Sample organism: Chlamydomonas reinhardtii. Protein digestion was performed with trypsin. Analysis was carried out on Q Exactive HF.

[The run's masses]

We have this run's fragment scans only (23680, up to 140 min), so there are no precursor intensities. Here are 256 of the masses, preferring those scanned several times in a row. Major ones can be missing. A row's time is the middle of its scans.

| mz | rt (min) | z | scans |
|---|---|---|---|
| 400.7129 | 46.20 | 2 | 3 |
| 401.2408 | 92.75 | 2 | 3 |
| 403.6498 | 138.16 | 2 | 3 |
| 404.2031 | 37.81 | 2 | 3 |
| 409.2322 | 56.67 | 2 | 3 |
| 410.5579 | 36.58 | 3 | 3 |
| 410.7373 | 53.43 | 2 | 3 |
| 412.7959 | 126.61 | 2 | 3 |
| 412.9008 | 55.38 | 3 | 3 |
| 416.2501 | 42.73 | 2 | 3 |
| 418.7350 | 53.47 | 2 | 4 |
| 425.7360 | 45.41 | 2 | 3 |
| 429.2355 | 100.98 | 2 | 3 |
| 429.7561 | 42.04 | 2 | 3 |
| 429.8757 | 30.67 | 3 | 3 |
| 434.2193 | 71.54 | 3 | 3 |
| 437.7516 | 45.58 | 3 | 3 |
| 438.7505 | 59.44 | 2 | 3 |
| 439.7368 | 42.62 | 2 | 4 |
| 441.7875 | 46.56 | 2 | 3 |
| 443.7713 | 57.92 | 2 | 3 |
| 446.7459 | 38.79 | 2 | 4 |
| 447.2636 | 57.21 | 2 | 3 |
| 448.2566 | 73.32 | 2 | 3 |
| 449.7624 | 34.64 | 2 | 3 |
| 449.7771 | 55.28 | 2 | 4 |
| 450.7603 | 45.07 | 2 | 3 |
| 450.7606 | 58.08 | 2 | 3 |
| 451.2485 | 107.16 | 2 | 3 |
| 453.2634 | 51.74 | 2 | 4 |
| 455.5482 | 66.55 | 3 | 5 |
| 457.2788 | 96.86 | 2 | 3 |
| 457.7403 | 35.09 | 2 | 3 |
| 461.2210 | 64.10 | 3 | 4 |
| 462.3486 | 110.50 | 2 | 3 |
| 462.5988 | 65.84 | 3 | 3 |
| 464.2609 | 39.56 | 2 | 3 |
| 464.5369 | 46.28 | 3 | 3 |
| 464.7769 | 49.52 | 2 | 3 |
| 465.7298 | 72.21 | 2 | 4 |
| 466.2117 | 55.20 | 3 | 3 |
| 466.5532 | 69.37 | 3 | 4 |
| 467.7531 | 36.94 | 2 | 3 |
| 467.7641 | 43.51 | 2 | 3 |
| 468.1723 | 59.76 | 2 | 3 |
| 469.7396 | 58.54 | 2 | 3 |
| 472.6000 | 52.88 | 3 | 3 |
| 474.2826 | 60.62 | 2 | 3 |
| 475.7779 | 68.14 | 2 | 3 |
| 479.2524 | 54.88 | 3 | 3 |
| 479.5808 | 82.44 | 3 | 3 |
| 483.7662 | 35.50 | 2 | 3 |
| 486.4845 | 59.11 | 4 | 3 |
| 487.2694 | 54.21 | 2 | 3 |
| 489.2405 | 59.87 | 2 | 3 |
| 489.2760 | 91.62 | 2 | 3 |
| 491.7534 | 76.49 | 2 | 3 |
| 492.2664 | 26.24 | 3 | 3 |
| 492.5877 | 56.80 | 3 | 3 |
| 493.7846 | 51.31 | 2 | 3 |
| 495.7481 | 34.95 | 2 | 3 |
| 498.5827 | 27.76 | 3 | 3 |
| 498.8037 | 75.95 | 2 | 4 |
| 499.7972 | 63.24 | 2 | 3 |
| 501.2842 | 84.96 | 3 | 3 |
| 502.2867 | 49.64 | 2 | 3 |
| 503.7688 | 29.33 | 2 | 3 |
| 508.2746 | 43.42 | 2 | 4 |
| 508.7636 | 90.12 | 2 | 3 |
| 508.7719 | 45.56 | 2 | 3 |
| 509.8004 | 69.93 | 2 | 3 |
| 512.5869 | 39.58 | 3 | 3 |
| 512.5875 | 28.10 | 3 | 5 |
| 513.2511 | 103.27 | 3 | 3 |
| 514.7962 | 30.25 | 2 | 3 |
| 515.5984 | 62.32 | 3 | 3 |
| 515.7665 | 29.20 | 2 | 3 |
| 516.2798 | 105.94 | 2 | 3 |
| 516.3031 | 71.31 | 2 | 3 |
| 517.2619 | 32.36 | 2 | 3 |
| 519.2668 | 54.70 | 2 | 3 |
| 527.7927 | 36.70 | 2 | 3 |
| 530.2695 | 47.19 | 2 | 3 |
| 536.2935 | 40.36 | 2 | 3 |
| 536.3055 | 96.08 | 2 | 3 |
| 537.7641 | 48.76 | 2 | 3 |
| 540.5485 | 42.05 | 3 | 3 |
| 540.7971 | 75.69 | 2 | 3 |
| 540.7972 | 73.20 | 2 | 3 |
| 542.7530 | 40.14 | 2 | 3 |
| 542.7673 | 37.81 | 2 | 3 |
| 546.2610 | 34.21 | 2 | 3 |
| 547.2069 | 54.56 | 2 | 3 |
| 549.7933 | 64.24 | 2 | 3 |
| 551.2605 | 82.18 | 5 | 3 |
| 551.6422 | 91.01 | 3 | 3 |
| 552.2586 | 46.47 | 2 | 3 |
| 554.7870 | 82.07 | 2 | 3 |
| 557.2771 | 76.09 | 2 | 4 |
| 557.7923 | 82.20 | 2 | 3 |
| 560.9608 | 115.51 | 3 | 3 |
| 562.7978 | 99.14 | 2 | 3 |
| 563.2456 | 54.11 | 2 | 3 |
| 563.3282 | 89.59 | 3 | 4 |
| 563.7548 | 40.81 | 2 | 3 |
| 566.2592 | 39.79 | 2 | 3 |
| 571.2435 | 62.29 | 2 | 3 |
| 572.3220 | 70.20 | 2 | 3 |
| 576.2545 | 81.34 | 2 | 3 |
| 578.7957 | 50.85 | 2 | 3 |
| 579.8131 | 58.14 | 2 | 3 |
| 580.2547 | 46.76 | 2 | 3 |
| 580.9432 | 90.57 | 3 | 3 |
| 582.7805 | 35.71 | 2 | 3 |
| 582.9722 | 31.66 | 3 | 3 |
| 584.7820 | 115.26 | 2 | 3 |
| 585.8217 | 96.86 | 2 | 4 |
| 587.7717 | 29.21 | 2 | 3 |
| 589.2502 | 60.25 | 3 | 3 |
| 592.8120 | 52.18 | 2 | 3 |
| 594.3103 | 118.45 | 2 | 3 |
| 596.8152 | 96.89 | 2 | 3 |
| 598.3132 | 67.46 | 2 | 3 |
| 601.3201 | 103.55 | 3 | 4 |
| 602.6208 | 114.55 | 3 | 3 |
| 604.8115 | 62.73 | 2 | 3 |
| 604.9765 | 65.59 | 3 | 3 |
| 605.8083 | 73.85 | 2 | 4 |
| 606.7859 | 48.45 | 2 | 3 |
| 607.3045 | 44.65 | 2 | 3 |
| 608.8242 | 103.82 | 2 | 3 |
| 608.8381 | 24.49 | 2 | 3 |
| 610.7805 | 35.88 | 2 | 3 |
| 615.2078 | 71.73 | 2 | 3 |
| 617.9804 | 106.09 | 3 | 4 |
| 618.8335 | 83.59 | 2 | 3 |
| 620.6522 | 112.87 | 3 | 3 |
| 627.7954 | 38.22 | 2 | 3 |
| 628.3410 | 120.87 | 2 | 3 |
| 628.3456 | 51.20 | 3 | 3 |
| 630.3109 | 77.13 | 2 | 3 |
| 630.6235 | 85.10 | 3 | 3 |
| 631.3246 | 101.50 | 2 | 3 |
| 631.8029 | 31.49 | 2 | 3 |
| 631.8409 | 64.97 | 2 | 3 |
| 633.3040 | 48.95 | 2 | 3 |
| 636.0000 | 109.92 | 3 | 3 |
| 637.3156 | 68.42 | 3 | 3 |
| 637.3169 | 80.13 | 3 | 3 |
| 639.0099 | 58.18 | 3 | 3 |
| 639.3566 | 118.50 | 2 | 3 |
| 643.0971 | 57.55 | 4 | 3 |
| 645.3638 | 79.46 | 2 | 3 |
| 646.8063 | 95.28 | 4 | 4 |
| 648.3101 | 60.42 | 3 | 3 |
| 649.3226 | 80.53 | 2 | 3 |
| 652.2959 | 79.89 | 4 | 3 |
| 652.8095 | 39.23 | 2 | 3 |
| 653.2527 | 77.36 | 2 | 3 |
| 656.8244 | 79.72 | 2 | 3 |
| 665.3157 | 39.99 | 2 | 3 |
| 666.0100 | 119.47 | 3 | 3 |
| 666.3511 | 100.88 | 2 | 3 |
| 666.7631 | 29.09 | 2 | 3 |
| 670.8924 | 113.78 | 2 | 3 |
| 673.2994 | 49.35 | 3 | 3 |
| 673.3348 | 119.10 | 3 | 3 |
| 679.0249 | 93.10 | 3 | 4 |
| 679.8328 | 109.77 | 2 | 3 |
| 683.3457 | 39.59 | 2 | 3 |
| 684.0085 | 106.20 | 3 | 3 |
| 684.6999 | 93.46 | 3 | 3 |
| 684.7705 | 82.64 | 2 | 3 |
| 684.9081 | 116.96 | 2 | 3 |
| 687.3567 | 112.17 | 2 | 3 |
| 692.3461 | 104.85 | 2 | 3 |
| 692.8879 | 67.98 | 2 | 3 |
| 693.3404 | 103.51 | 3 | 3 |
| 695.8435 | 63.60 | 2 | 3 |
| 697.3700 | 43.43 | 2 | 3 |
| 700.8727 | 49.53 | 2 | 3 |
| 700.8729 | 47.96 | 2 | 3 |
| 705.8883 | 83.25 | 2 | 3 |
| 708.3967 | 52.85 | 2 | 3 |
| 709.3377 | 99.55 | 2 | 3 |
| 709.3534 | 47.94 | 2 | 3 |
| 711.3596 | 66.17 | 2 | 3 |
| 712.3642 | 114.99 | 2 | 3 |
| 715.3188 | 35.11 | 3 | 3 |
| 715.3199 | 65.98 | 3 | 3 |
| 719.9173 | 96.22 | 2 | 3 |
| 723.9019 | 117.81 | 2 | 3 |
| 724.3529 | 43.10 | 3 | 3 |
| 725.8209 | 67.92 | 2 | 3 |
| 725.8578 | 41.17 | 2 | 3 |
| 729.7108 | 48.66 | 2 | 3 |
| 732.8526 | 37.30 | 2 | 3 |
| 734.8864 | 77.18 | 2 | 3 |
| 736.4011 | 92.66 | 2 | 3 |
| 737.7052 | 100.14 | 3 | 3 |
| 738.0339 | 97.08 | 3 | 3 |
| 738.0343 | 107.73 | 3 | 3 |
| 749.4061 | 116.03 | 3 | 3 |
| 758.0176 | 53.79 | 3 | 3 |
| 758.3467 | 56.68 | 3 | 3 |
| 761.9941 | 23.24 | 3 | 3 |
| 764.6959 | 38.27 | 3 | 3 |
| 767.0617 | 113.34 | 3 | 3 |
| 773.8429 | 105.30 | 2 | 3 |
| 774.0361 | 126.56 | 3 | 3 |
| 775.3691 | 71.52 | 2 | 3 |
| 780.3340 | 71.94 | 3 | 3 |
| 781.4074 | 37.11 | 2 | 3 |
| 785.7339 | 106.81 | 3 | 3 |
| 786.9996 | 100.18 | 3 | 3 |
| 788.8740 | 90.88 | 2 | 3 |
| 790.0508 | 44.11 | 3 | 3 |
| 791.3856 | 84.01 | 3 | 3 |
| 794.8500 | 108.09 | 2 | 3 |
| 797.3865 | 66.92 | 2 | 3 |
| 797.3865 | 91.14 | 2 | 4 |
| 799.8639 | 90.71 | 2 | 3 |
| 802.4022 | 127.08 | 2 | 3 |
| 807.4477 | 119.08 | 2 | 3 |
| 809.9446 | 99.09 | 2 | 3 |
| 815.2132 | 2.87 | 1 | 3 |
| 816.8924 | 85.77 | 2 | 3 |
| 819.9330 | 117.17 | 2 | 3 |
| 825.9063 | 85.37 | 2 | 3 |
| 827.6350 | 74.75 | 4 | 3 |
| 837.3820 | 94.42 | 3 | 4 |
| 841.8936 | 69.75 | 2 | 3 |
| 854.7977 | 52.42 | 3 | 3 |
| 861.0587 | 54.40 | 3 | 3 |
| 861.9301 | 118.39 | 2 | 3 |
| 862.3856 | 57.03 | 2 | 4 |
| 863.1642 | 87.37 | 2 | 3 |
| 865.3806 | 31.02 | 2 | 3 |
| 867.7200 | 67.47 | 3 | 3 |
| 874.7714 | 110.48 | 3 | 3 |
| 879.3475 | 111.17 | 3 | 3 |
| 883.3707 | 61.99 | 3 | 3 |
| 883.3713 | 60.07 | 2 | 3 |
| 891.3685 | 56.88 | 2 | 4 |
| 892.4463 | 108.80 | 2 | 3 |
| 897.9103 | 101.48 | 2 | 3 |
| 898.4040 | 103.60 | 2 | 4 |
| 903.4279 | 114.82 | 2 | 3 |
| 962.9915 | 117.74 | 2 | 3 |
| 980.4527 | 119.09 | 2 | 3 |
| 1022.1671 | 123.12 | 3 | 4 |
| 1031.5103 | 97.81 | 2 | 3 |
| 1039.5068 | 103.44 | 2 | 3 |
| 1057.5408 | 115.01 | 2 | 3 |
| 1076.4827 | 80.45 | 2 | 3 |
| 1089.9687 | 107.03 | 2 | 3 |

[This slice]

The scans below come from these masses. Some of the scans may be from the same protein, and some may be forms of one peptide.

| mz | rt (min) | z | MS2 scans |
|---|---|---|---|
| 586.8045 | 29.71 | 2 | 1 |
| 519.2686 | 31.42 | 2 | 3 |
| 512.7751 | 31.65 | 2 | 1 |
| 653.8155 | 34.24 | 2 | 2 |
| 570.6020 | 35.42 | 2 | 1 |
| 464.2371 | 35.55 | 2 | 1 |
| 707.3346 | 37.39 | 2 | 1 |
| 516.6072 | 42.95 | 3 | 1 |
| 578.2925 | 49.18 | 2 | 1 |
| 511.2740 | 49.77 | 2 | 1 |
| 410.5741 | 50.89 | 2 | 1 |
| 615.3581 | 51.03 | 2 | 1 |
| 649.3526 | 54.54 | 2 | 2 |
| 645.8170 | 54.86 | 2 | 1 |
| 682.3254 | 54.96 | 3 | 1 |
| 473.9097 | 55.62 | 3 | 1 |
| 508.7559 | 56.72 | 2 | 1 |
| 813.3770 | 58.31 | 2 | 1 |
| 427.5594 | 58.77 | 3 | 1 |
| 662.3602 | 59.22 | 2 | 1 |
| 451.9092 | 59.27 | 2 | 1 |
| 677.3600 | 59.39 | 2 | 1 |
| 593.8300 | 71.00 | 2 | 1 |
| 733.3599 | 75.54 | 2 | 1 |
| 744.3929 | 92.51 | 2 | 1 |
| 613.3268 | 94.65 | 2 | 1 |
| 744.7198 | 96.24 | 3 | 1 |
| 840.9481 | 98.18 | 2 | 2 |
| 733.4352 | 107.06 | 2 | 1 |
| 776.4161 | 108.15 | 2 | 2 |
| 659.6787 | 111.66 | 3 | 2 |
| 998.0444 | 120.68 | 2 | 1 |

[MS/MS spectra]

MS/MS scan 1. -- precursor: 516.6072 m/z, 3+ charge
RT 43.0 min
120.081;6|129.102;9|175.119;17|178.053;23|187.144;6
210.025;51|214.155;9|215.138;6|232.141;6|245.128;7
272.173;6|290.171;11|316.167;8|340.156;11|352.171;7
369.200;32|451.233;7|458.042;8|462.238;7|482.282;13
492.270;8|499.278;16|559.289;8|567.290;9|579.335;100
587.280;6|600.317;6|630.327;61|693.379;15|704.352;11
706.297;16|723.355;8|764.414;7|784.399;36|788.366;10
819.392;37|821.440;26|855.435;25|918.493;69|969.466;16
Assignment: KGEPFAPGANPLHGR
Match probability: 99%
Source protein: formate C-acetyltransferase (CHLRE_01g044800v5, A0A2K3E7P1)
Ions assigned: 175.119 -> y1; 232.141 -> y2; 369.200 -> y3; 482.282 -> y4; 579.335 -> y5; 290.171 -> y5++; 693.379 -> y6; 764.414 -> y7; 821.440 -> y8; 918.493 -> y9; 559.289 -> b5; 630.327 -> b6; 784.399 -> b8; 855.435 -> b9; 352.171 -> y3-NH3; 451.233 -> y9-NH3++; 245.128 -> int PF; 316.167 -> int PFA; 120.081 -> immonium F

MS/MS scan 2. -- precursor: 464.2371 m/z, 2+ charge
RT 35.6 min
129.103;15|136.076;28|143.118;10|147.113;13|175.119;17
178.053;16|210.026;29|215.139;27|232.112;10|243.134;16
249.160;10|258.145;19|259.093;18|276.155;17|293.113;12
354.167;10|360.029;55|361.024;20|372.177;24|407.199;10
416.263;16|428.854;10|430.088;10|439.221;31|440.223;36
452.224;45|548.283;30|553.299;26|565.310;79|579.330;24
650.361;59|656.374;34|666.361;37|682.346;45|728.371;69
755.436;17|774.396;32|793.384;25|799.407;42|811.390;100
Assignment: GAAYLYNR
Match probability: 99%
Source protein: HVA22-like protein (CHLRE_17g696850v5, A0A2K3CNN3)
Ions assigned: 175.119 -> y1; 452.224 -> y3; 565.310 -> y4; 728.371 -> y5; 799.407 -> y6; 548.283 -> y4-NH3; 136.076 -> immonium Y

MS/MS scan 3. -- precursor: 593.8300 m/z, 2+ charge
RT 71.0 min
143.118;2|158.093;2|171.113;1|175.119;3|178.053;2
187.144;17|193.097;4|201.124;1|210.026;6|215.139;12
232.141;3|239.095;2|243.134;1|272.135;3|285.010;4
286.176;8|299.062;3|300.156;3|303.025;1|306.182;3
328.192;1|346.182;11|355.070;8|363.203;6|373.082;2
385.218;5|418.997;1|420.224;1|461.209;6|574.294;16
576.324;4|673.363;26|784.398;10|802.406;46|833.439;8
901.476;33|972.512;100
Assignment: TIAVEVLDNGR
Match probability: 90%
Source protein: Pherophorin-C3 protein (CHLRE_06g278162v5, Q3HTK4)
Ions assigned: 175.119 -> y1; 232.141 -> y2; 346.182 -> y3; 461.209 -> y4; 574.294 -> y5; 673.363 -> y6; 802.406 -> y7; 901.476 -> y8; 972.512 -> y9; 215.139 -> b2; 286.176 -> b3; 158.093 -> y1-NH3; 784.398 -> y7-H2O; 187.144 -> a2; 143.118 -> int AV-CO; 171.113 -> int AV; 300.156 -> int AVE

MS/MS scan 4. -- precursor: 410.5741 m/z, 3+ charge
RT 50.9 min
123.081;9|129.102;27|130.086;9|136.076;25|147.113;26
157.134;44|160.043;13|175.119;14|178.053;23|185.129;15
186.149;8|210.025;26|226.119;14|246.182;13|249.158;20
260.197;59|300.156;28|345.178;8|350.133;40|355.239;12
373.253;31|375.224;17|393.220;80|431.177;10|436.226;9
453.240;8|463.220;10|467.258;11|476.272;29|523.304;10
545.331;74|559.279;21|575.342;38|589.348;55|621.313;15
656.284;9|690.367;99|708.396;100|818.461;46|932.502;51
Assignment: ALINKDVTDLK
Match probability: 99%
Source protein: Pherophorin-C3 protein (CHLRE_06g278162v5, Q3HTK4)
Ions assigned: 147.113 -> y1; 260.197 -> y2; 375.224 -> y3; 476.272 -> y4; 575.342 -> y5; 690.367 -> y6; 818.461 -> y7; 932.502 -> y8; 185.129 -> b2; 129.102 -> y1-H2O; 130.086 -> y1-NH3; 157.134 -> a2; 431.177 -> int DVTD

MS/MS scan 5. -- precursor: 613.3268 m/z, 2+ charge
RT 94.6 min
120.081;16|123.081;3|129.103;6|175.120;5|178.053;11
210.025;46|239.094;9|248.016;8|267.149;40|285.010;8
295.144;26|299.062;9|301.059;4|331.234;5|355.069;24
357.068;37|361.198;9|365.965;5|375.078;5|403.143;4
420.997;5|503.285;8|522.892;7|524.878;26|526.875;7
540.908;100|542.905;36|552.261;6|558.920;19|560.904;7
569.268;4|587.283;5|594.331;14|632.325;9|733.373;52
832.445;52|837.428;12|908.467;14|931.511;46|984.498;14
Assignment: FFVVTEGDLAK
Match probability: 99%
Source protein: Uncharacterized protein (CHLRE_12g527650v5, A0A2K3D4K4)
Ions assigned: 331.234 -> y3; 503.285 -> y5; 632.325 -> y6; 733.373 -> y7; 832.445 -> y8; 931.511 -> y9; 295.144 -> b2; 594.331 -> b5; 129.103 -> y1-H2O; 267.149 -> a2; 120.081 -> immonium F

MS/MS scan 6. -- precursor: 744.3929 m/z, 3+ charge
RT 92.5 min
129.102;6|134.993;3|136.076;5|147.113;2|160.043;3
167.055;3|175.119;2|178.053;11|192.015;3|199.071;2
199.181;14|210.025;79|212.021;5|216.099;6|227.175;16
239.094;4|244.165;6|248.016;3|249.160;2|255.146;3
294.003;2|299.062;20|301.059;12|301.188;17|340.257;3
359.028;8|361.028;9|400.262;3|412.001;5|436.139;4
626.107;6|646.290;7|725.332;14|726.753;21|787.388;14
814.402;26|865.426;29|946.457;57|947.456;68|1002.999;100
Assignment: LLLYTLNGGRDEVSGDQVGPK
Match probability: 90%
Source protein: formate C-acetyltransferase (CHLRE_01g044800v5, A0A2K3E7P1)
Ions assigned: 147.113 -> y1; 244.165 -> y2; 301.188 -> y3; 400.262 -> y4; 787.388 -> y8; 814.402 -> y16++; 946.457 -> y18++; 1002.999 -> y19++; 227.175 -> b2; 340.257 -> b3; 129.102 -> y1-H2O; 199.181 -> a2; 136.076 -> immonium Y

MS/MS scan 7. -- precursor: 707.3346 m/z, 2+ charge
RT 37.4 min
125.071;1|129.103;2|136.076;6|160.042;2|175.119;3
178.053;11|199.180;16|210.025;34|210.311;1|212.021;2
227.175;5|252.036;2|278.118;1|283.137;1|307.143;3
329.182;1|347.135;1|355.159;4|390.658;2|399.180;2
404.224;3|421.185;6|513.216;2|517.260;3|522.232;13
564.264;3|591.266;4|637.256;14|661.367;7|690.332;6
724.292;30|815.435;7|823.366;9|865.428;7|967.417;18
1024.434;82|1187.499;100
Assignment: IIYGGSVSDTNC[+57.0215]K
Match probability: 99%
Source protein: Chloroplast triosephosphate isomerase (TIM, Q5S7Y5)
Ions assigned: 307.143 -> y2; 421.185 -> y3; 522.232 -> y4; 637.256 -> y5; 724.292 -> y6; 823.366 -> y7; 967.417 -> y9; 1024.434 -> y10; 1187.499 -> y11; 227.175 -> b2; 129.103 -> y1-H2O; 199.180 -> a2; 136.076 -> immonium Y

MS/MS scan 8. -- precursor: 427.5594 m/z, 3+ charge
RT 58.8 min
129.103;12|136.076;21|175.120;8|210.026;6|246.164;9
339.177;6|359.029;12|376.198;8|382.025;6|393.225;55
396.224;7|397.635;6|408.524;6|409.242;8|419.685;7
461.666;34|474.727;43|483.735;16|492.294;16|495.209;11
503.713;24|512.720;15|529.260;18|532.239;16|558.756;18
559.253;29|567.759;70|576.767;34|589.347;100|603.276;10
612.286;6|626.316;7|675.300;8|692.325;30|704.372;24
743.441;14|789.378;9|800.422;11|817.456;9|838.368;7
Assignment: YGDKIDPVFAR
Match probability: 99%
Source protein: HVA22-like protein (CHLRE_03g177500v5, A8IDS5)
Ions assigned: 175.120 -> y1; 393.225 -> y3; 492.294 -> y4; 589.347 -> y5; 704.372 -> y6; 817.456 -> y7; 692.325 -> b6; 789.378 -> b7; 376.198 -> y3-NH3; 675.300 -> b6-NH3; 136.076 -> immonium Y

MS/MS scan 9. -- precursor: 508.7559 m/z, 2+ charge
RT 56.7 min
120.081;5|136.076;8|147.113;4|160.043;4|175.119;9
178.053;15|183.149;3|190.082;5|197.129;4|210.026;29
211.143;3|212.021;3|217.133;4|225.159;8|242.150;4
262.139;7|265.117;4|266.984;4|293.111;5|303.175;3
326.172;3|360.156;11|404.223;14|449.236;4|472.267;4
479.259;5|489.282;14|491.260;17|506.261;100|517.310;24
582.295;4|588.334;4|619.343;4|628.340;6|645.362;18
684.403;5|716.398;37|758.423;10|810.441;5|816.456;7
Assignment: DGQPLPFDK
Match probability: 99%
Source protein: Arginine biosynthesis bifunctional protein ArgJ, chloroplastic (CHLRE_16g694850v5, A0A2K3CSB8)
Ions assigned: 147.113 -> y1; 262.139 -> y2; 506.261 -> y4; 619.343 -> y5; 716.398 -> y6; 360.156 -> int PFD; 120.081 -> immonium F

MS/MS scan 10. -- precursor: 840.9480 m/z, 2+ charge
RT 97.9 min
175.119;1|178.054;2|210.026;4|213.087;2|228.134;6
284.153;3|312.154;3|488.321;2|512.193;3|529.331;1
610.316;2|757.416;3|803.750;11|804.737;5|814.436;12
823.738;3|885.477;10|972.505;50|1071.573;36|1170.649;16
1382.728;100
Assignment: GAVAPDVVSAGGPDSLLR
Match probability: 99%
Source protein: Uncharacterized protein (CHLRE_12g551350v5, A0A2K3D657)
Ions assigned: 175.119 -> y1; 488.321 -> y4; 757.416 -> y7; 814.436 -> y8; 885.477 -> y9; 972.505 -> y10; 1071.573 -> y11; 1170.649 -> y12; 1382.728 -> y14; 228.134 -> b3; 610.316 -> b7; 213.087 -> int PD; 312.154 -> int PDV

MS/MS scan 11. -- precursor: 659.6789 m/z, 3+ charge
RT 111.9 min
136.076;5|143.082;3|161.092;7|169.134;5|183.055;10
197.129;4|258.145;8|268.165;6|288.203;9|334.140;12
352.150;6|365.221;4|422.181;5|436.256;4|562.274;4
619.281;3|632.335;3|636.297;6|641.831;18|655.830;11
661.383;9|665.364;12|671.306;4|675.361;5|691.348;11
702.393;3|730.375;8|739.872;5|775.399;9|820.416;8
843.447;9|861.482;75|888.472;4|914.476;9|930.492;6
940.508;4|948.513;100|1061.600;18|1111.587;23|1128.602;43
Assignment: SLGLGADPSRGALSRAM[+15.9949]SSK
Match probability: 50%
Source protein: Uncharacterized protein (CHLRE_01g019900v5, A0A2K3E5Z8), if the peptide is right
Ions assigned: 161.092 -> y3++; 739.872 -> y14++; 775.399 -> y15++; 258.145 -> b3; 820.416 -> b17-NH3++

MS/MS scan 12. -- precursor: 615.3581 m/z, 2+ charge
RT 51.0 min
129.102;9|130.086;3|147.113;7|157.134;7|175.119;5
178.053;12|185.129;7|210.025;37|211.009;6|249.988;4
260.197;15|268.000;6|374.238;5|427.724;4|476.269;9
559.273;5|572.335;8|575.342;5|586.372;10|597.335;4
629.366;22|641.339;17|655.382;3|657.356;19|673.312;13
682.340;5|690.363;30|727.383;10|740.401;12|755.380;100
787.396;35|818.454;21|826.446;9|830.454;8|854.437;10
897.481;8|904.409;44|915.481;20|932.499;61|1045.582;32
The same neutral mass as scan 4, at another charge and at about the same time. The peaks in common include scan 4's b2, y1, y2, y4, y5, y6, y7 and y8.
Assignment: ALINKDVTDLK
Match probability: 99%
Source protein: Pherophorin-C3 protein (CHLRE_06g278162v5, Q3HTK4)
Ions assigned: 147.113 -> y1; 260.197 -> y2; 476.269 -> y4; 575.342 -> y5; 690.363 -> y6; 818.454 -> y7; 932.499 -> y8; 1045.582 -> y9; 185.129 -> b2; 655.382 -> b6; 129.102 -> y1-H2O; 130.086 -> y1-NH3; 915.481 -> y8-NH3; 157.134 -> a2
Looks chimeric with: DQRLGANVASAQGPTGLGK/3 at m/z 613.99, with 374.238 -> y4; 572.335 -> y6; 641.339 -> b6; 755.380 -> b7

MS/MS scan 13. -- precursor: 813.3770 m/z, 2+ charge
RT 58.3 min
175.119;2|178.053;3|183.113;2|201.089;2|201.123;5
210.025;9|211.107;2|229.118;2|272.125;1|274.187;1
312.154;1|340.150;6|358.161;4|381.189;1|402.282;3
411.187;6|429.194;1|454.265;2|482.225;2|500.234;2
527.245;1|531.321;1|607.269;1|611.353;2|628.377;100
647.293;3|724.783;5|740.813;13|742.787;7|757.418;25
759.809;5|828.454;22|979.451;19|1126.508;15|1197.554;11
Assignment: EVEAAFC[+47.9847]AEPEKVR
Match probability: 90%
Source protein: YdbS-like PH domain-containing protein (CHLRE_01g025350v5, A0A2K3E6F2)
Ions assigned: 175.119 -> y1; 274.187 -> y2; 402.282 -> y3; 531.321 -> y4; 628.377 -> y5; 757.418 -> y6; 828.454 -> y7; 979.451 -> y8; 1126.508 -> y9; 1197.554 -> y10; 229.118 -> b2; 358.161 -> b3; 429.194 -> b4; 500.234 -> b5; 611.353 -> y5-NH3; 211.107 -> b2-H2O; 340.150 -> b3-H2O; 411.187 -> b4-H2O; 482.225 -> b5-H2O; 201.123 -> a2; 201.089 -> int EA; 272.125 -> int EAA; 454.265 -> int PEKV

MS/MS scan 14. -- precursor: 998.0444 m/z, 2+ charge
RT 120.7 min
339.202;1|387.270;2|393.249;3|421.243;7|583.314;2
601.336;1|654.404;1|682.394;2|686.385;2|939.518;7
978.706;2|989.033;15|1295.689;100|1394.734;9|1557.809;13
Assignment: QPLVYVPTGTPGVPSDLVR
Match probability: 90%
Source protein: Uncharacterized protein (CHLRE_12g551350v5, A0A2K3D657)
Ions assigned: 387.270 -> y3; 686.385 -> y6; 939.518 -> y9; 1295.689 -> y13; 1557.809 -> y15; 339.202 -> b3; 601.336 -> b5; 421.243 -> b4-NH3; 583.314 -> b5-H2O; 682.394 -> b6-H2O; 989.033 -> precursor-H2O++

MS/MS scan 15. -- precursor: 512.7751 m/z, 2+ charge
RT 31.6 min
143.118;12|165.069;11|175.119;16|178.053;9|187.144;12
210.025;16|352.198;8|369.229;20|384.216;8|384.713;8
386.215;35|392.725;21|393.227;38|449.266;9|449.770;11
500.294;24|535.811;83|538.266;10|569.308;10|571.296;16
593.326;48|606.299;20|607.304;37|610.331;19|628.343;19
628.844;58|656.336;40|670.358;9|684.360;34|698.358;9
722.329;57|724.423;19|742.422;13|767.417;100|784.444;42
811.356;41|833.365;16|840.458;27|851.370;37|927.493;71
Assignment: PSALSAEPPR
Match probability: 99%
Source protein: Uncharacterized protein (CHLRE_13g567600v5, A8HRZ4)
Ions assigned: 175.119 -> y1; 369.229 -> y3; 569.308 -> y5; 840.458 -> y8; 927.493 -> y9; 656.336 -> b7; 352.198 -> y3-NH3

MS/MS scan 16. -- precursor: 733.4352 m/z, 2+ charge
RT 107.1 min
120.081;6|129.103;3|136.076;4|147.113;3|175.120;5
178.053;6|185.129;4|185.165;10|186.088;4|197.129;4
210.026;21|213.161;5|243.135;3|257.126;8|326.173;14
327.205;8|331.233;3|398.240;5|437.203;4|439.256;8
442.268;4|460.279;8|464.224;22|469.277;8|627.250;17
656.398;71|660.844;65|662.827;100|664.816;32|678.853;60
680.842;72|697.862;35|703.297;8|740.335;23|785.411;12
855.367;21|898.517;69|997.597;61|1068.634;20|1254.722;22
Assignment: LVNAAVLEPVELAK
Match probability: 99%
Source protein: Uncharacterized protein (CHLRE_07g325756v5, A0A2K3DJI2)
Ions assigned: 147.113 -> y1; 331.233 -> y3; 460.279 -> y4; 656.398 -> y6; 898.517 -> y8; 997.597 -> y9; 1068.634 -> y10; 213.161 -> b2; 327.205 -> b3; 398.240 -> b4; 469.277 -> b5; 129.103 -> y1-H2O; 442.268 -> y4-H2O; 185.165 -> a2; 257.126 -> int NAA; 326.173 -> int EPV; 439.256 -> int VLEP

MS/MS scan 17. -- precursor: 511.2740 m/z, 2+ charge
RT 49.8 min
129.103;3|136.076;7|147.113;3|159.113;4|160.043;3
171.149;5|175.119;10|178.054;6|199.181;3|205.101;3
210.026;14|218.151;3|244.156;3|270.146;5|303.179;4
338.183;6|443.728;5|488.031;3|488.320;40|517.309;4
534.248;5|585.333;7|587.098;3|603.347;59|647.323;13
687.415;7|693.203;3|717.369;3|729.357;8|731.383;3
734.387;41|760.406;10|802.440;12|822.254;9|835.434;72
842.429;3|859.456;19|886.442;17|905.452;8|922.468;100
Assignment: VSTMDTLVR
Match probability: 90%
Source protein: YdbS-like PH domain-containing protein (CHLRE_01g025350v5, A0A2K3E6F2)
Ions assigned: 175.119 -> y1; 488.320 -> y4; 603.347 -> y5; 734.387 -> y6; 835.434 -> y7; 922.468 -> y8; 585.333 -> y5-H2O; 270.146 -> b3-H2O; 159.113 -> a2

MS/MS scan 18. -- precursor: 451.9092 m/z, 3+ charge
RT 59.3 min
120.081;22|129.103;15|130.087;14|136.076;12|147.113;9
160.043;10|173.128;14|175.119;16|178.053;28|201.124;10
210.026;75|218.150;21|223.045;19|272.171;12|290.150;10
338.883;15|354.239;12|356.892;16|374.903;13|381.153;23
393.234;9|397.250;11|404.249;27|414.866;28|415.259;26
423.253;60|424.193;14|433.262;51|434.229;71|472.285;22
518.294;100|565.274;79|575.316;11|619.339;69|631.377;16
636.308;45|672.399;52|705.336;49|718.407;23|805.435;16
Assignment: DAHGALASLNSVAK
Match probability: 99%
Source protein: formate C-acetyltransferase (CHLRE_01g044800v5, A0A2K3E7P1)
Ions assigned: 147.113 -> y1; 218.150 -> y2; 404.249 -> y4; 518.294 -> y5; 631.377 -> y6; 718.407 -> y7; 381.153 -> b4; 565.274 -> b6; 636.308 -> b7; 129.103 -> y1-H2O; 130.087 -> y1-NH3; 201.124 -> y2-NH3; 575.316 -> y12-H2O++; 705.336 -> b8-H2O

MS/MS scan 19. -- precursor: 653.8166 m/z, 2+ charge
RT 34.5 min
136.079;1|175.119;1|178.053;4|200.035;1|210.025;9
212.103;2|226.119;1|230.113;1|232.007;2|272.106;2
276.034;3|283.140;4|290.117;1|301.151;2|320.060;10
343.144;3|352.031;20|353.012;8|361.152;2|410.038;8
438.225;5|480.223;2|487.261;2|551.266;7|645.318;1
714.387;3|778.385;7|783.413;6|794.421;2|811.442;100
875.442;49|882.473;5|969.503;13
Assignment: AAMSAPGAVAGM[+15.9949]TR
Match probability: 90%
Source protein: YdbS-like PH domain-containing protein (CHLRE_01g025350v5, A0A2K3E6F2)
Ions assigned: 175.119 -> y1; 480.223 -> y4; 551.266 -> y5; 778.385 -> y8; 875.442 -> y9; 438.225 -> y9++; 361.152 -> b4; 487.261 -> y5-CH4SO; 714.387 -> y8-CH4SO; 811.442 -> y9-CH4SO; 882.473 -> y10-CH4SO; 343.144 -> b4-H2O; 226.119 -> int APG; 272.106 -> int AMS-H2O; 290.117 -> int AMS

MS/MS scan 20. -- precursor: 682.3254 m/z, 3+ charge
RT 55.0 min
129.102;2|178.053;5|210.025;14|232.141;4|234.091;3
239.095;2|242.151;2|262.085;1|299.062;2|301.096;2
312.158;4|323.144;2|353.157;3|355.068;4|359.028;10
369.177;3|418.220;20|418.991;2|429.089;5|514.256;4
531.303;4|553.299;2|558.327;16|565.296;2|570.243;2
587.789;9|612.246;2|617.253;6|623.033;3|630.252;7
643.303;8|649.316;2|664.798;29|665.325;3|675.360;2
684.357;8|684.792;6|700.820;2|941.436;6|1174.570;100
Assignment: C[+57.0215]TGPVDLQPAC[+57.0215]C[+57.0215]KPNLSK
Match probability: 60%
Source protein: Pherophorin-C3 protein (CHLRE_06g278162v5, Q3HTK4), if the peptide is right
Ions assigned: 558.327 -> y5; 1174.570 -> y10; 587.789 -> y10++; 262.085 -> b2; 630.252 -> b6; 129.102 -> y1-H2O; 643.303 -> y11-NH3++; 301.096 -> b3-H2O; 612.246 -> b6-H2O; 234.091 -> a2; 242.151 -> int LQ; 312.158 -> int PVD; 369.177 -> int GPVD; 553.299 -> int PVDLQ; 617.253 -> int PAC[+57.0215]C[+57.0215]K

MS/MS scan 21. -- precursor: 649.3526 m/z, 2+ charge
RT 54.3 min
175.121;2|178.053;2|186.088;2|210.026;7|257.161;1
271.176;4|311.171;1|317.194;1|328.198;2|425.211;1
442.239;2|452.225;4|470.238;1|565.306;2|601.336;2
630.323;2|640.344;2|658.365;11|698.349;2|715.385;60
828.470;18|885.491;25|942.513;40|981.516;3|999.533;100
Assignment: AGGLGGGLGGGNIAAR
Match probability: 99%
Source protein: YdbS-like PH domain-containing protein (CHLRE_01g025350v5, A0A2K3E6F2)
Ions assigned: 175.121 -> y1; 317.194 -> y3; 658.365 -> y7; 715.385 -> y8; 828.470 -> y9; 885.491 -> y10; 942.513 -> y11; 999.533 -> y12; 186.088 -> b3; 470.238 -> b7; 640.344 -> b9; 981.516 -> b13; 452.225 -> b7-H2O; 565.306 -> b8-H2O; 442.239 -> a7

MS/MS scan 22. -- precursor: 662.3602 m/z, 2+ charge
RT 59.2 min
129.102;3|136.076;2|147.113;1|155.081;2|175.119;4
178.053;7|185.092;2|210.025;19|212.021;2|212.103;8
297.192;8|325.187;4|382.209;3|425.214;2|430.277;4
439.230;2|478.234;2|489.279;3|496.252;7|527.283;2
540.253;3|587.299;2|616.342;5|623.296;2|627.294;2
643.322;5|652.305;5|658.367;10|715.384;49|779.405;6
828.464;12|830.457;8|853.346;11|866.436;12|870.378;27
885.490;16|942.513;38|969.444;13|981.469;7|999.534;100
Relative to scan 21, the neutral mass is about 26.02 Da heavier. Recurring here: scan 21's y1, y7, y8, y9, y10, y11 and y12. Shifted by that mass: that scan's b3 to 212.103, b7 to 496.252.
Assignment: [+26.0157]-AGGLGGGLGGGNIAAR
Match probability: 85%
Source protein: YdbS-like PH domain-containing protein (CHLRE_01g025350v5, A0A2K3E6F2)
Ions assigned: 175.119 -> y1; 430.277 -> y4; 658.367 -> y7; 715.384 -> y8; 828.464 -> y9; 885.490 -> y10; 942.513 -> y11; 999.534 -> y12; 155.081 -> b2; 212.103 -> b3; 325.187 -> b4; 382.209 -> b5; 439.230 -> b6; 496.252 -> b7; 297.192 -> a4

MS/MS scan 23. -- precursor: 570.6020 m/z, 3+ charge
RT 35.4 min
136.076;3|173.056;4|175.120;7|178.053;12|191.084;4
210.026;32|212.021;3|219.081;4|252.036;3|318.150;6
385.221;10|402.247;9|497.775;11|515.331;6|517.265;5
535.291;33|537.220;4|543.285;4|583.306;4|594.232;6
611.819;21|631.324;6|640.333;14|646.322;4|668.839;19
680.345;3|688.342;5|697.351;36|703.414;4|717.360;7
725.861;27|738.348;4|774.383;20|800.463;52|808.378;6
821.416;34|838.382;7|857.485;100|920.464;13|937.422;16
Assignment: DGSGGGGGGGGHGPSTLGLGR
Match probability: 99%
Source protein: Uncharacterized protein (CHLRE_07g325756v5, A0A2K3DJI2)
Ions assigned: 175.120 -> y1; 402.247 -> y4; 515.331 -> y5; 703.414 -> y7; 800.463 -> y8; 857.485 -> y9; 497.775 -> y10++; 583.306 -> y13++; 611.819 -> y14++; 640.333 -> y15++; 668.839 -> y16++; 697.351 -> y17++; 725.861 -> y18++; 173.056 -> b2; 385.221 -> y4-NH3; 631.324 -> y15-H2O++; 688.342 -> y17-H2O++

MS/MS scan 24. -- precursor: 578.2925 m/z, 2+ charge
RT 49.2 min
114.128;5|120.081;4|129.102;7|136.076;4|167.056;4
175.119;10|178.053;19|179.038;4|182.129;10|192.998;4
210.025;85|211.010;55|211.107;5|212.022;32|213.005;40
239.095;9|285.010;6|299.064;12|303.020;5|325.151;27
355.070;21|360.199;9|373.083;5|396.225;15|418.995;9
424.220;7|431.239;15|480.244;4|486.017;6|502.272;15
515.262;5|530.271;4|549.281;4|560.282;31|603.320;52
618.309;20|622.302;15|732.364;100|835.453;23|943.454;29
Assignment: [-17.0265]-QVNVETAAGAGR
Match probability: 99%
Source protein: YdbS-like PH domain-containing protein (CHLRE_01g025350v5, A0A2K3E6F2)
Ions assigned: 175.119 -> y1; 360.199 -> y4; 431.239 -> y5; 502.272 -> y6; 603.320 -> y7; 732.364 -> y8; 211.107 -> b2; 325.151 -> b3; 424.220 -> b4; 396.225 -> a4

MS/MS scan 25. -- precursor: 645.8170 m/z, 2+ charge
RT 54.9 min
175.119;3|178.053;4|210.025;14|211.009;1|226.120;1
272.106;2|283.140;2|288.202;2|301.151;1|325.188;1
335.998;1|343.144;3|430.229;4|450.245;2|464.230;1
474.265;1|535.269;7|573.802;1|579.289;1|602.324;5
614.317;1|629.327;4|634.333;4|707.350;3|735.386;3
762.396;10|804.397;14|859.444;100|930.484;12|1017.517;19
Compared with scan 19, the neutral mass is about 16.00 Da lighter. Shared peaks include scan 19's y1. Moved by the same mass, divided by the ion's charge: scan 19's y4 to 464.230, y5 to 535.269, y8 to 762.396, y9 to 859.444, y9++ to 430.229.
Assignment: AAMSAPGAVAGMTR
Match probability: 99%
Source protein: YdbS-like PH domain-containing protein (CHLRE_01g025350v5, A0A2K3E6F2)
Ions assigned: 175.119 -> y1; 464.230 -> y4; 535.269 -> y5; 634.333 -> y6; 762.396 -> y8; 859.444 -> y9; 430.229 -> y9++; 930.484 -> y10; 1017.517 -> y11; 343.144 -> b4-H2O; 226.120 -> int APG; 325.188 -> int PGAV

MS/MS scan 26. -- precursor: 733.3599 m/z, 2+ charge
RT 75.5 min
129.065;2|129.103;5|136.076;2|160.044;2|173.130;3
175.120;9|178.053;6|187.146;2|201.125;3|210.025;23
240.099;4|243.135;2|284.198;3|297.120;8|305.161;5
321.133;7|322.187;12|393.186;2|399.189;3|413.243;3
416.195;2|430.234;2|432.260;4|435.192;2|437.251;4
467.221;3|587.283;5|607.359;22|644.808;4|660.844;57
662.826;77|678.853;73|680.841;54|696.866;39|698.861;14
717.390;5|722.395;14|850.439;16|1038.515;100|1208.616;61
Assignment: EQGLGMQDAVYVR
Match probability: 99%
Source protein: Uncharacterized protein (CHLRE_12g551350v5, A0A2K3D657)
Ions assigned: 175.120 -> y1; 437.251 -> y3; 607.359 -> y5; 722.395 -> y6; 850.439 -> y7; 1038.515 -> y9; 1208.616 -> y11; 240.099 -> b2-H2O; 297.120 -> b3-H2O; 467.221 -> b5-H2O; 136.076 -> immonium Y

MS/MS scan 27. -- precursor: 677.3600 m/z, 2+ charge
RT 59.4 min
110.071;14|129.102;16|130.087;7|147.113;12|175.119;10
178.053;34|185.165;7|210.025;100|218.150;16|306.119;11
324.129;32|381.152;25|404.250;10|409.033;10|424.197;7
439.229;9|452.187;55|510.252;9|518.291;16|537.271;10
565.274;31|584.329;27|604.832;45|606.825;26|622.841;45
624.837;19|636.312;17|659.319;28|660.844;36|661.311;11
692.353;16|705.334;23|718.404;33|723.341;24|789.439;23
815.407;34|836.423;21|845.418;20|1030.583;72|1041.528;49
The same neutral mass as scan 18, in a different charge state and at about the same time. The peaks in common include scan 18's b4, b6, b7, y1, y2, y4, y5 and y7.
Assignment: DAHGALASLNSVAK
Match probability: 99%
Source protein: formate C-acetyltransferase (CHLRE_01g044800v5, A0A2K3E7P1)
Ions assigned: 147.113 -> y1; 218.150 -> y2; 404.250 -> y4; 518.291 -> y5; 718.404 -> y7; 789.439 -> y8; 1030.583 -> y11; 584.329 -> y12++; 324.129 -> b3; 381.152 -> b4; 452.187 -> b5; 565.274 -> b6; 636.312 -> b7; 723.341 -> b8; 836.423 -> b9; 129.102 -> y1-H2O; 130.087 -> y1-NH3; 306.119 -> b3-H2O; 705.334 -> b8-H2O; 510.252 -> b11-H2O++; 110.071 -> immonium H

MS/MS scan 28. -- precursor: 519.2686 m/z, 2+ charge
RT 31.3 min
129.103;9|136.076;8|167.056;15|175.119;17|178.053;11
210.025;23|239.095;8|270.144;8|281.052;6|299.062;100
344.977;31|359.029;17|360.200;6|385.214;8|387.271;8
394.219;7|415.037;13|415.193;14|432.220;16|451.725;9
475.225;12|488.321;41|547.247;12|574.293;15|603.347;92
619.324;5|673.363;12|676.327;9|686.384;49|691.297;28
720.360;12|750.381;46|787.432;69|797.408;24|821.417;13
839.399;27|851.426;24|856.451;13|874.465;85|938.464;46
Compared with scan 17, this peptide measures about 15.99 Da heavier. Recurring here: scan 17's y1, y4 and y5. Shifted by that mass: scan 17's y6 to 750.381, y7 to 851.426, y8 to 938.464.
Assignment: VSTM[+15.9949]DTLVR
Match probability: 99%
Source protein: YdbS-like PH domain-containing protein (CHLRE_01g025350v5, A0A2K3E6F2)
Ions assigned: 175.119 -> y1; 387.271 -> y3; 488.321 -> y4; 603.347 -> y5; 750.381 -> y6; 851.426 -> y7; 938.464 -> y8; 686.384 -> y6-CH4SO; 787.432 -> y7-CH4SO; 874.465 -> y8-CH4SO; 270.144 -> b3-H2O

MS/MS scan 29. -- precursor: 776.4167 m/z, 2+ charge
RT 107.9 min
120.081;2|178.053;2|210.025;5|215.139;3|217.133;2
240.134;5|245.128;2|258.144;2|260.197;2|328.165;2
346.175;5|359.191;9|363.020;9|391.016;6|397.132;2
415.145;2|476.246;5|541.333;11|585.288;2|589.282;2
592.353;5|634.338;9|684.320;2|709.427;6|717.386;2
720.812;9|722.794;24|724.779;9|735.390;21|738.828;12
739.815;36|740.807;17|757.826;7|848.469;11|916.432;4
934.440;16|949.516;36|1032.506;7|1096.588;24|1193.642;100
Assignment: GSITPFTLTGTTDIK
Match probability: 99%
Source protein: Pherophorin-C3 protein (CHLRE_06g278162v5, Q3HTK4)
Ions assigned: 260.197 -> y2; 634.338 -> y6; 735.390 -> y7; 848.469 -> y8; 949.516 -> y9; 1096.588 -> y10; 1193.642 -> y11; 258.144 -> b3; 359.191 -> b4; 717.386 -> y7-H2O; 240.134 -> b3-H2O; 215.139 -> int IT; 217.133 -> int PF-CO; 245.128 -> int PF; 328.165 -> int TPF-H2O; 346.175 -> int TPF; 120.081 -> immonium F

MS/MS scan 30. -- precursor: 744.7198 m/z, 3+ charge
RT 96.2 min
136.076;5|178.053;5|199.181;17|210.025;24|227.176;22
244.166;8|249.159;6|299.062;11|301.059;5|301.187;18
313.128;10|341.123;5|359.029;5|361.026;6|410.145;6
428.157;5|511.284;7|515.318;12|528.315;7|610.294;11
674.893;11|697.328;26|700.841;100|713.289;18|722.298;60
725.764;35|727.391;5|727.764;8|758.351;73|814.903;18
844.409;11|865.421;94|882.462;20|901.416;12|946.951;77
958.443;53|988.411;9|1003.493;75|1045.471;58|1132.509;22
Relative to scan 6, the neutral mass is about 0.98 Da heavier. The peaks in common include that scan's b2, y2 and y3. Moved by the same mass, divided by the ion's charge: that scan's y16++ to 814.903, y18++ to 946.951, y19++ to 1003.493.
Assignment: LLLYTLN[+0.9840]GGRDEVSGDQVGPK
Match probability: 90%
Source protein: formate C-acetyltransferase (CHLRE_01g044800v5, A0A2K3E7P1)
Ions assigned: 244.166 -> y2; 301.187 -> y3; 528.315 -> y5; 700.841 -> y14++; 758.351 -> y15++; 814.903 -> y16++; 865.421 -> y17++; 946.951 -> y18++; 1003.493 -> y19++; 227.176 -> b2; 511.284 -> y5-NH3; 844.409 -> b16-NH3++; 199.181 -> a2; 136.076 -> immonium Y

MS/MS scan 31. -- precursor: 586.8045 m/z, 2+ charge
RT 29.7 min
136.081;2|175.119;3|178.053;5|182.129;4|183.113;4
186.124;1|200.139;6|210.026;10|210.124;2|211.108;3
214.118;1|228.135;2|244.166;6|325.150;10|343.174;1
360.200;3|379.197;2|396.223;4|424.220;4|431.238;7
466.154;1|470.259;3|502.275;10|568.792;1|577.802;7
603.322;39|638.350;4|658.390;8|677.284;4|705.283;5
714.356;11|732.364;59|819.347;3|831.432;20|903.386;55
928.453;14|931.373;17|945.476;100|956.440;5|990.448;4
Relative to scan 24, this peptide measures about 17.02 Da heavier. Shared peaks include that scan's y1, y4, y5, y6, y7 and y8. Shifted by that mass: scan 24's b2 to 228.135.
Assignment: QVNVETAAGAGR
Match probability: 99%
Source protein: YdbS-like PH domain-containing protein (CHLRE_01g025350v5, A0A2K3E6F2)
Ions assigned: 175.119 -> y1; 360.200 -> y4; 431.238 -> y5; 502.275 -> y6; 603.322 -> y7; 732.364 -> y8; 831.432 -> y9; 945.476 -> y10; 228.135 -> b2; 343.174 -> y4-NH3; 714.356 -> y8-H2O; 928.453 -> y10-NH3; 210.124 -> b2-H2O; 211.108 -> b2-NH3; 325.150 -> b3-NH3; 424.220 -> b4-NH3; 200.139 -> a2; 577.802 -> precursor-H2O++; 186.124 -> int VN-CO; 214.118 -> int VN

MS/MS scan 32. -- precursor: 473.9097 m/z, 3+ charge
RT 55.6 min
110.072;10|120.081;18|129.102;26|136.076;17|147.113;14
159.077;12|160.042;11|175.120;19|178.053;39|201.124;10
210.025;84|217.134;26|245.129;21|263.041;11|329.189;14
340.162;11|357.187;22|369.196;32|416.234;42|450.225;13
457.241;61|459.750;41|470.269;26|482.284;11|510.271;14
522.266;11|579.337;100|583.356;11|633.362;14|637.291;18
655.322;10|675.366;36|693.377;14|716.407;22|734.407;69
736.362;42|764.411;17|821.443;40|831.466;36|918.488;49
Compared with scan 1, this peptide measures about 128.09 Da lighter. Shared peaks include scan 1's y1, y3, y4, y5, y6, y7, y8 and y9.
Assignment: GEPFAPGANPLHGR
Match probability: 99%
Source protein: formate C-acetyltransferase (CHLRE_01g044800v5, A0A2K3E7P1)
Ions assigned: 175.120 -> y1; 369.196 -> y3; 482.284 -> y4; 579.337 -> y5; 693.377 -> y6; 764.411 -> y7; 821.443 -> y8; 918.488 -> y9; 459.750 -> y9++; 159.077 -> a2; 340.162 -> int PGAN; 110.072 -> immonium H; 120.081 -> immonium F

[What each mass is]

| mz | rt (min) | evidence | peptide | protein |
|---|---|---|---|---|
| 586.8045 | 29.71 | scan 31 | QVNVETAAGAGR | YdbS-like PH domain-containing protein (A0A2K3E6F2) |
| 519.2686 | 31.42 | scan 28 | VSTM[+15.9949]DTLVR | YdbS-like PH domain-containing protein (A0A2K3E6F2) |
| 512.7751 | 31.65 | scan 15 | PSALSAEPPR | Uncharacterized protein (A8HRZ4) |
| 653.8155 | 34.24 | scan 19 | AAMSAPGAVAGM[+15.9949]TR | YdbS-like PH domain-containing protein (A0A2K3E6F2) |
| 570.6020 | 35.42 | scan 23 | DGSGGGGGGGGHGPSTLGLGR | Uncharacterized protein (A0A2K3DJI2) |
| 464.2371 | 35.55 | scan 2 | GAAYLYNR | HVA22-like protein (A0A2K3CNN3) |
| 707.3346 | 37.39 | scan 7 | IIYGGSVSDTNC[+57.0215]K | TIM |
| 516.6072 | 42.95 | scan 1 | KGEPFAPGANPLHGR | formate C-acetyltransferase (A0A2K3E7P1) |
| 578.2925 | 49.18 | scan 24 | [-17.0265]-QVNVETAAGAGR | YdbS-like PH domain-containing protein (A0A2K3E6F2) |
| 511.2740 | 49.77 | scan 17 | VSTMDTLVR | YdbS-like PH domain-containing protein (A0A2K3E6F2) |
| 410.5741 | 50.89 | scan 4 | ALINKDVTDLK | Pherophorin-C3 protein (Q3HTK4) |
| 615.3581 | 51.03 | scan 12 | ALINKDVTDLK | Pherophorin-C3 protein (Q3HTK4) |
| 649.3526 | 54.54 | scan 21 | AGGLGGGLGGGNIAAR | YdbS-like PH domain-containing protein (A0A2K3E6F2) |
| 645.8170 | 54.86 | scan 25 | AAMSAPGAVAGMTR | YdbS-like PH domain-containing protein (A0A2K3E6F2) |
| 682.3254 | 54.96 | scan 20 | C[+57.0215]TGPVDLQPAC[+57.0215]C[+57.0215]KPNLSK (uncertain) | Pherophorin-C3 protein (Q3HTK4), if the peptide is right |
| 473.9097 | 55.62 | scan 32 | GEPFAPGANPLHGR | formate C-acetyltransferase (A0A2K3E7P1) |
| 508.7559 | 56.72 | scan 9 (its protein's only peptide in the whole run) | DGQPLPFDK | Arginine biosynthesis bifunctional protein ArgJ, chloroplastic (A0A2K3CSB8) (rests on one peptide) |
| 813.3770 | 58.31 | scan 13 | EVEAAFC[+47.9847]AEPEKVR | YdbS-like PH domain-containing protein (A0A2K3E6F2) |
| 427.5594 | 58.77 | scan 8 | YGDKIDPVFAR | HVA22-like protein (A8IDS5) |
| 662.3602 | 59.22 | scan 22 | [+26.0157]-AGGLGGGLGGGNIAAR | YdbS-like PH domain-containing protein (A0A2K3E6F2) |
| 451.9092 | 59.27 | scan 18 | DAHGALASLNSVAK | formate C-acetyltransferase (A0A2K3E7P1) |
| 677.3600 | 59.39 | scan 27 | DAHGALASLNSVAK | formate C-acetyltransferase (A0A2K3E7P1) |
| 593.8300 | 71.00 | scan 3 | TIAVEVLDNGR | Pherophorin-C3 protein (Q3HTK4) |
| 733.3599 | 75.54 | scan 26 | EQGLGMQDAVYVR | Uncharacterized protein (A0A2K3D657) |
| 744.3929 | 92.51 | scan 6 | LLLYTLNGGRDEVSGDQVGPK | formate C-acetyltransferase (A0A2K3E7P1) |
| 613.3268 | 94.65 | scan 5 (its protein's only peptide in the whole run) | FFVVTEGDLAK | Uncharacterized protein (A0A2K3D4K4) (rests on one peptide) |
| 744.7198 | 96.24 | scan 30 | LLLYTLN[+0.9840]GGRDEVSGDQVGPK | formate C-acetyltransferase (A0A2K3E7P1) |
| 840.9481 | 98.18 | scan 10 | GAVAPDVVSAGGPDSLLR | Uncharacterized protein (A0A2K3D657) |
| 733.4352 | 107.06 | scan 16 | LVNAAVLEPVELAK | Uncharacterized protein (A0A2K3DJI2) |
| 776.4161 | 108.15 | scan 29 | GSITPFTLTGTTDIK | Pherophorin-C3 protein (Q3HTK4) |
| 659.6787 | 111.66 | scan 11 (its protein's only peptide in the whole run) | SLGLGADPSRGALSRAM[+15.9949]SSK (only a guess) | Uncharacterized protein (A0A2K3E5Z8), if the peptide is right (rests on one peptide) |
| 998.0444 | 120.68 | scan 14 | QPLVYVPTGTPGVPSDLVR | Uncharacterized protein (A0A2K3D657) |

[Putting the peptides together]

- Scans 1, 6, 18, 27, 30 and 32: 4 peptides of formate C-acetyltransferase (CHLRE_01g044800v5, A0A2K3E7P1). These scans cover residues 514-534 and 700-728 of its 830 residues.
- Scans 3, 4, 12 and 29: 3 peptides of Pherophorin-C3 protein (CHLRE_06g278162v5, Q3HTK4). These scans cover residues 116-137 and 355-369 of its 443 residues. Scan 20 may belong here too.
- Scans 10, 14 and 26: 3 peptides of Uncharacterized protein (CHLRE_12g551350v5, A0A2K3D657). These scans cover residues 310-327, 390-402 and 465-483 of its 1127 residues.
- Scans 13, 17, 19, 21, 22, 24, 25, 28 and 31: 5 peptides of YdbS-like PH domain-containing protein (CHLRE_01g025350v5, A0A2K3E6F2). These scans cover residues 57-82 and 94-132 of its 189 residues.
- Scans 16 and 23: 2 peptides of Uncharacterized protein (CHLRE_07g325756v5, A0A2K3DJI2). These scans cover residues 144-157 and 628-648 of its 1643 residues.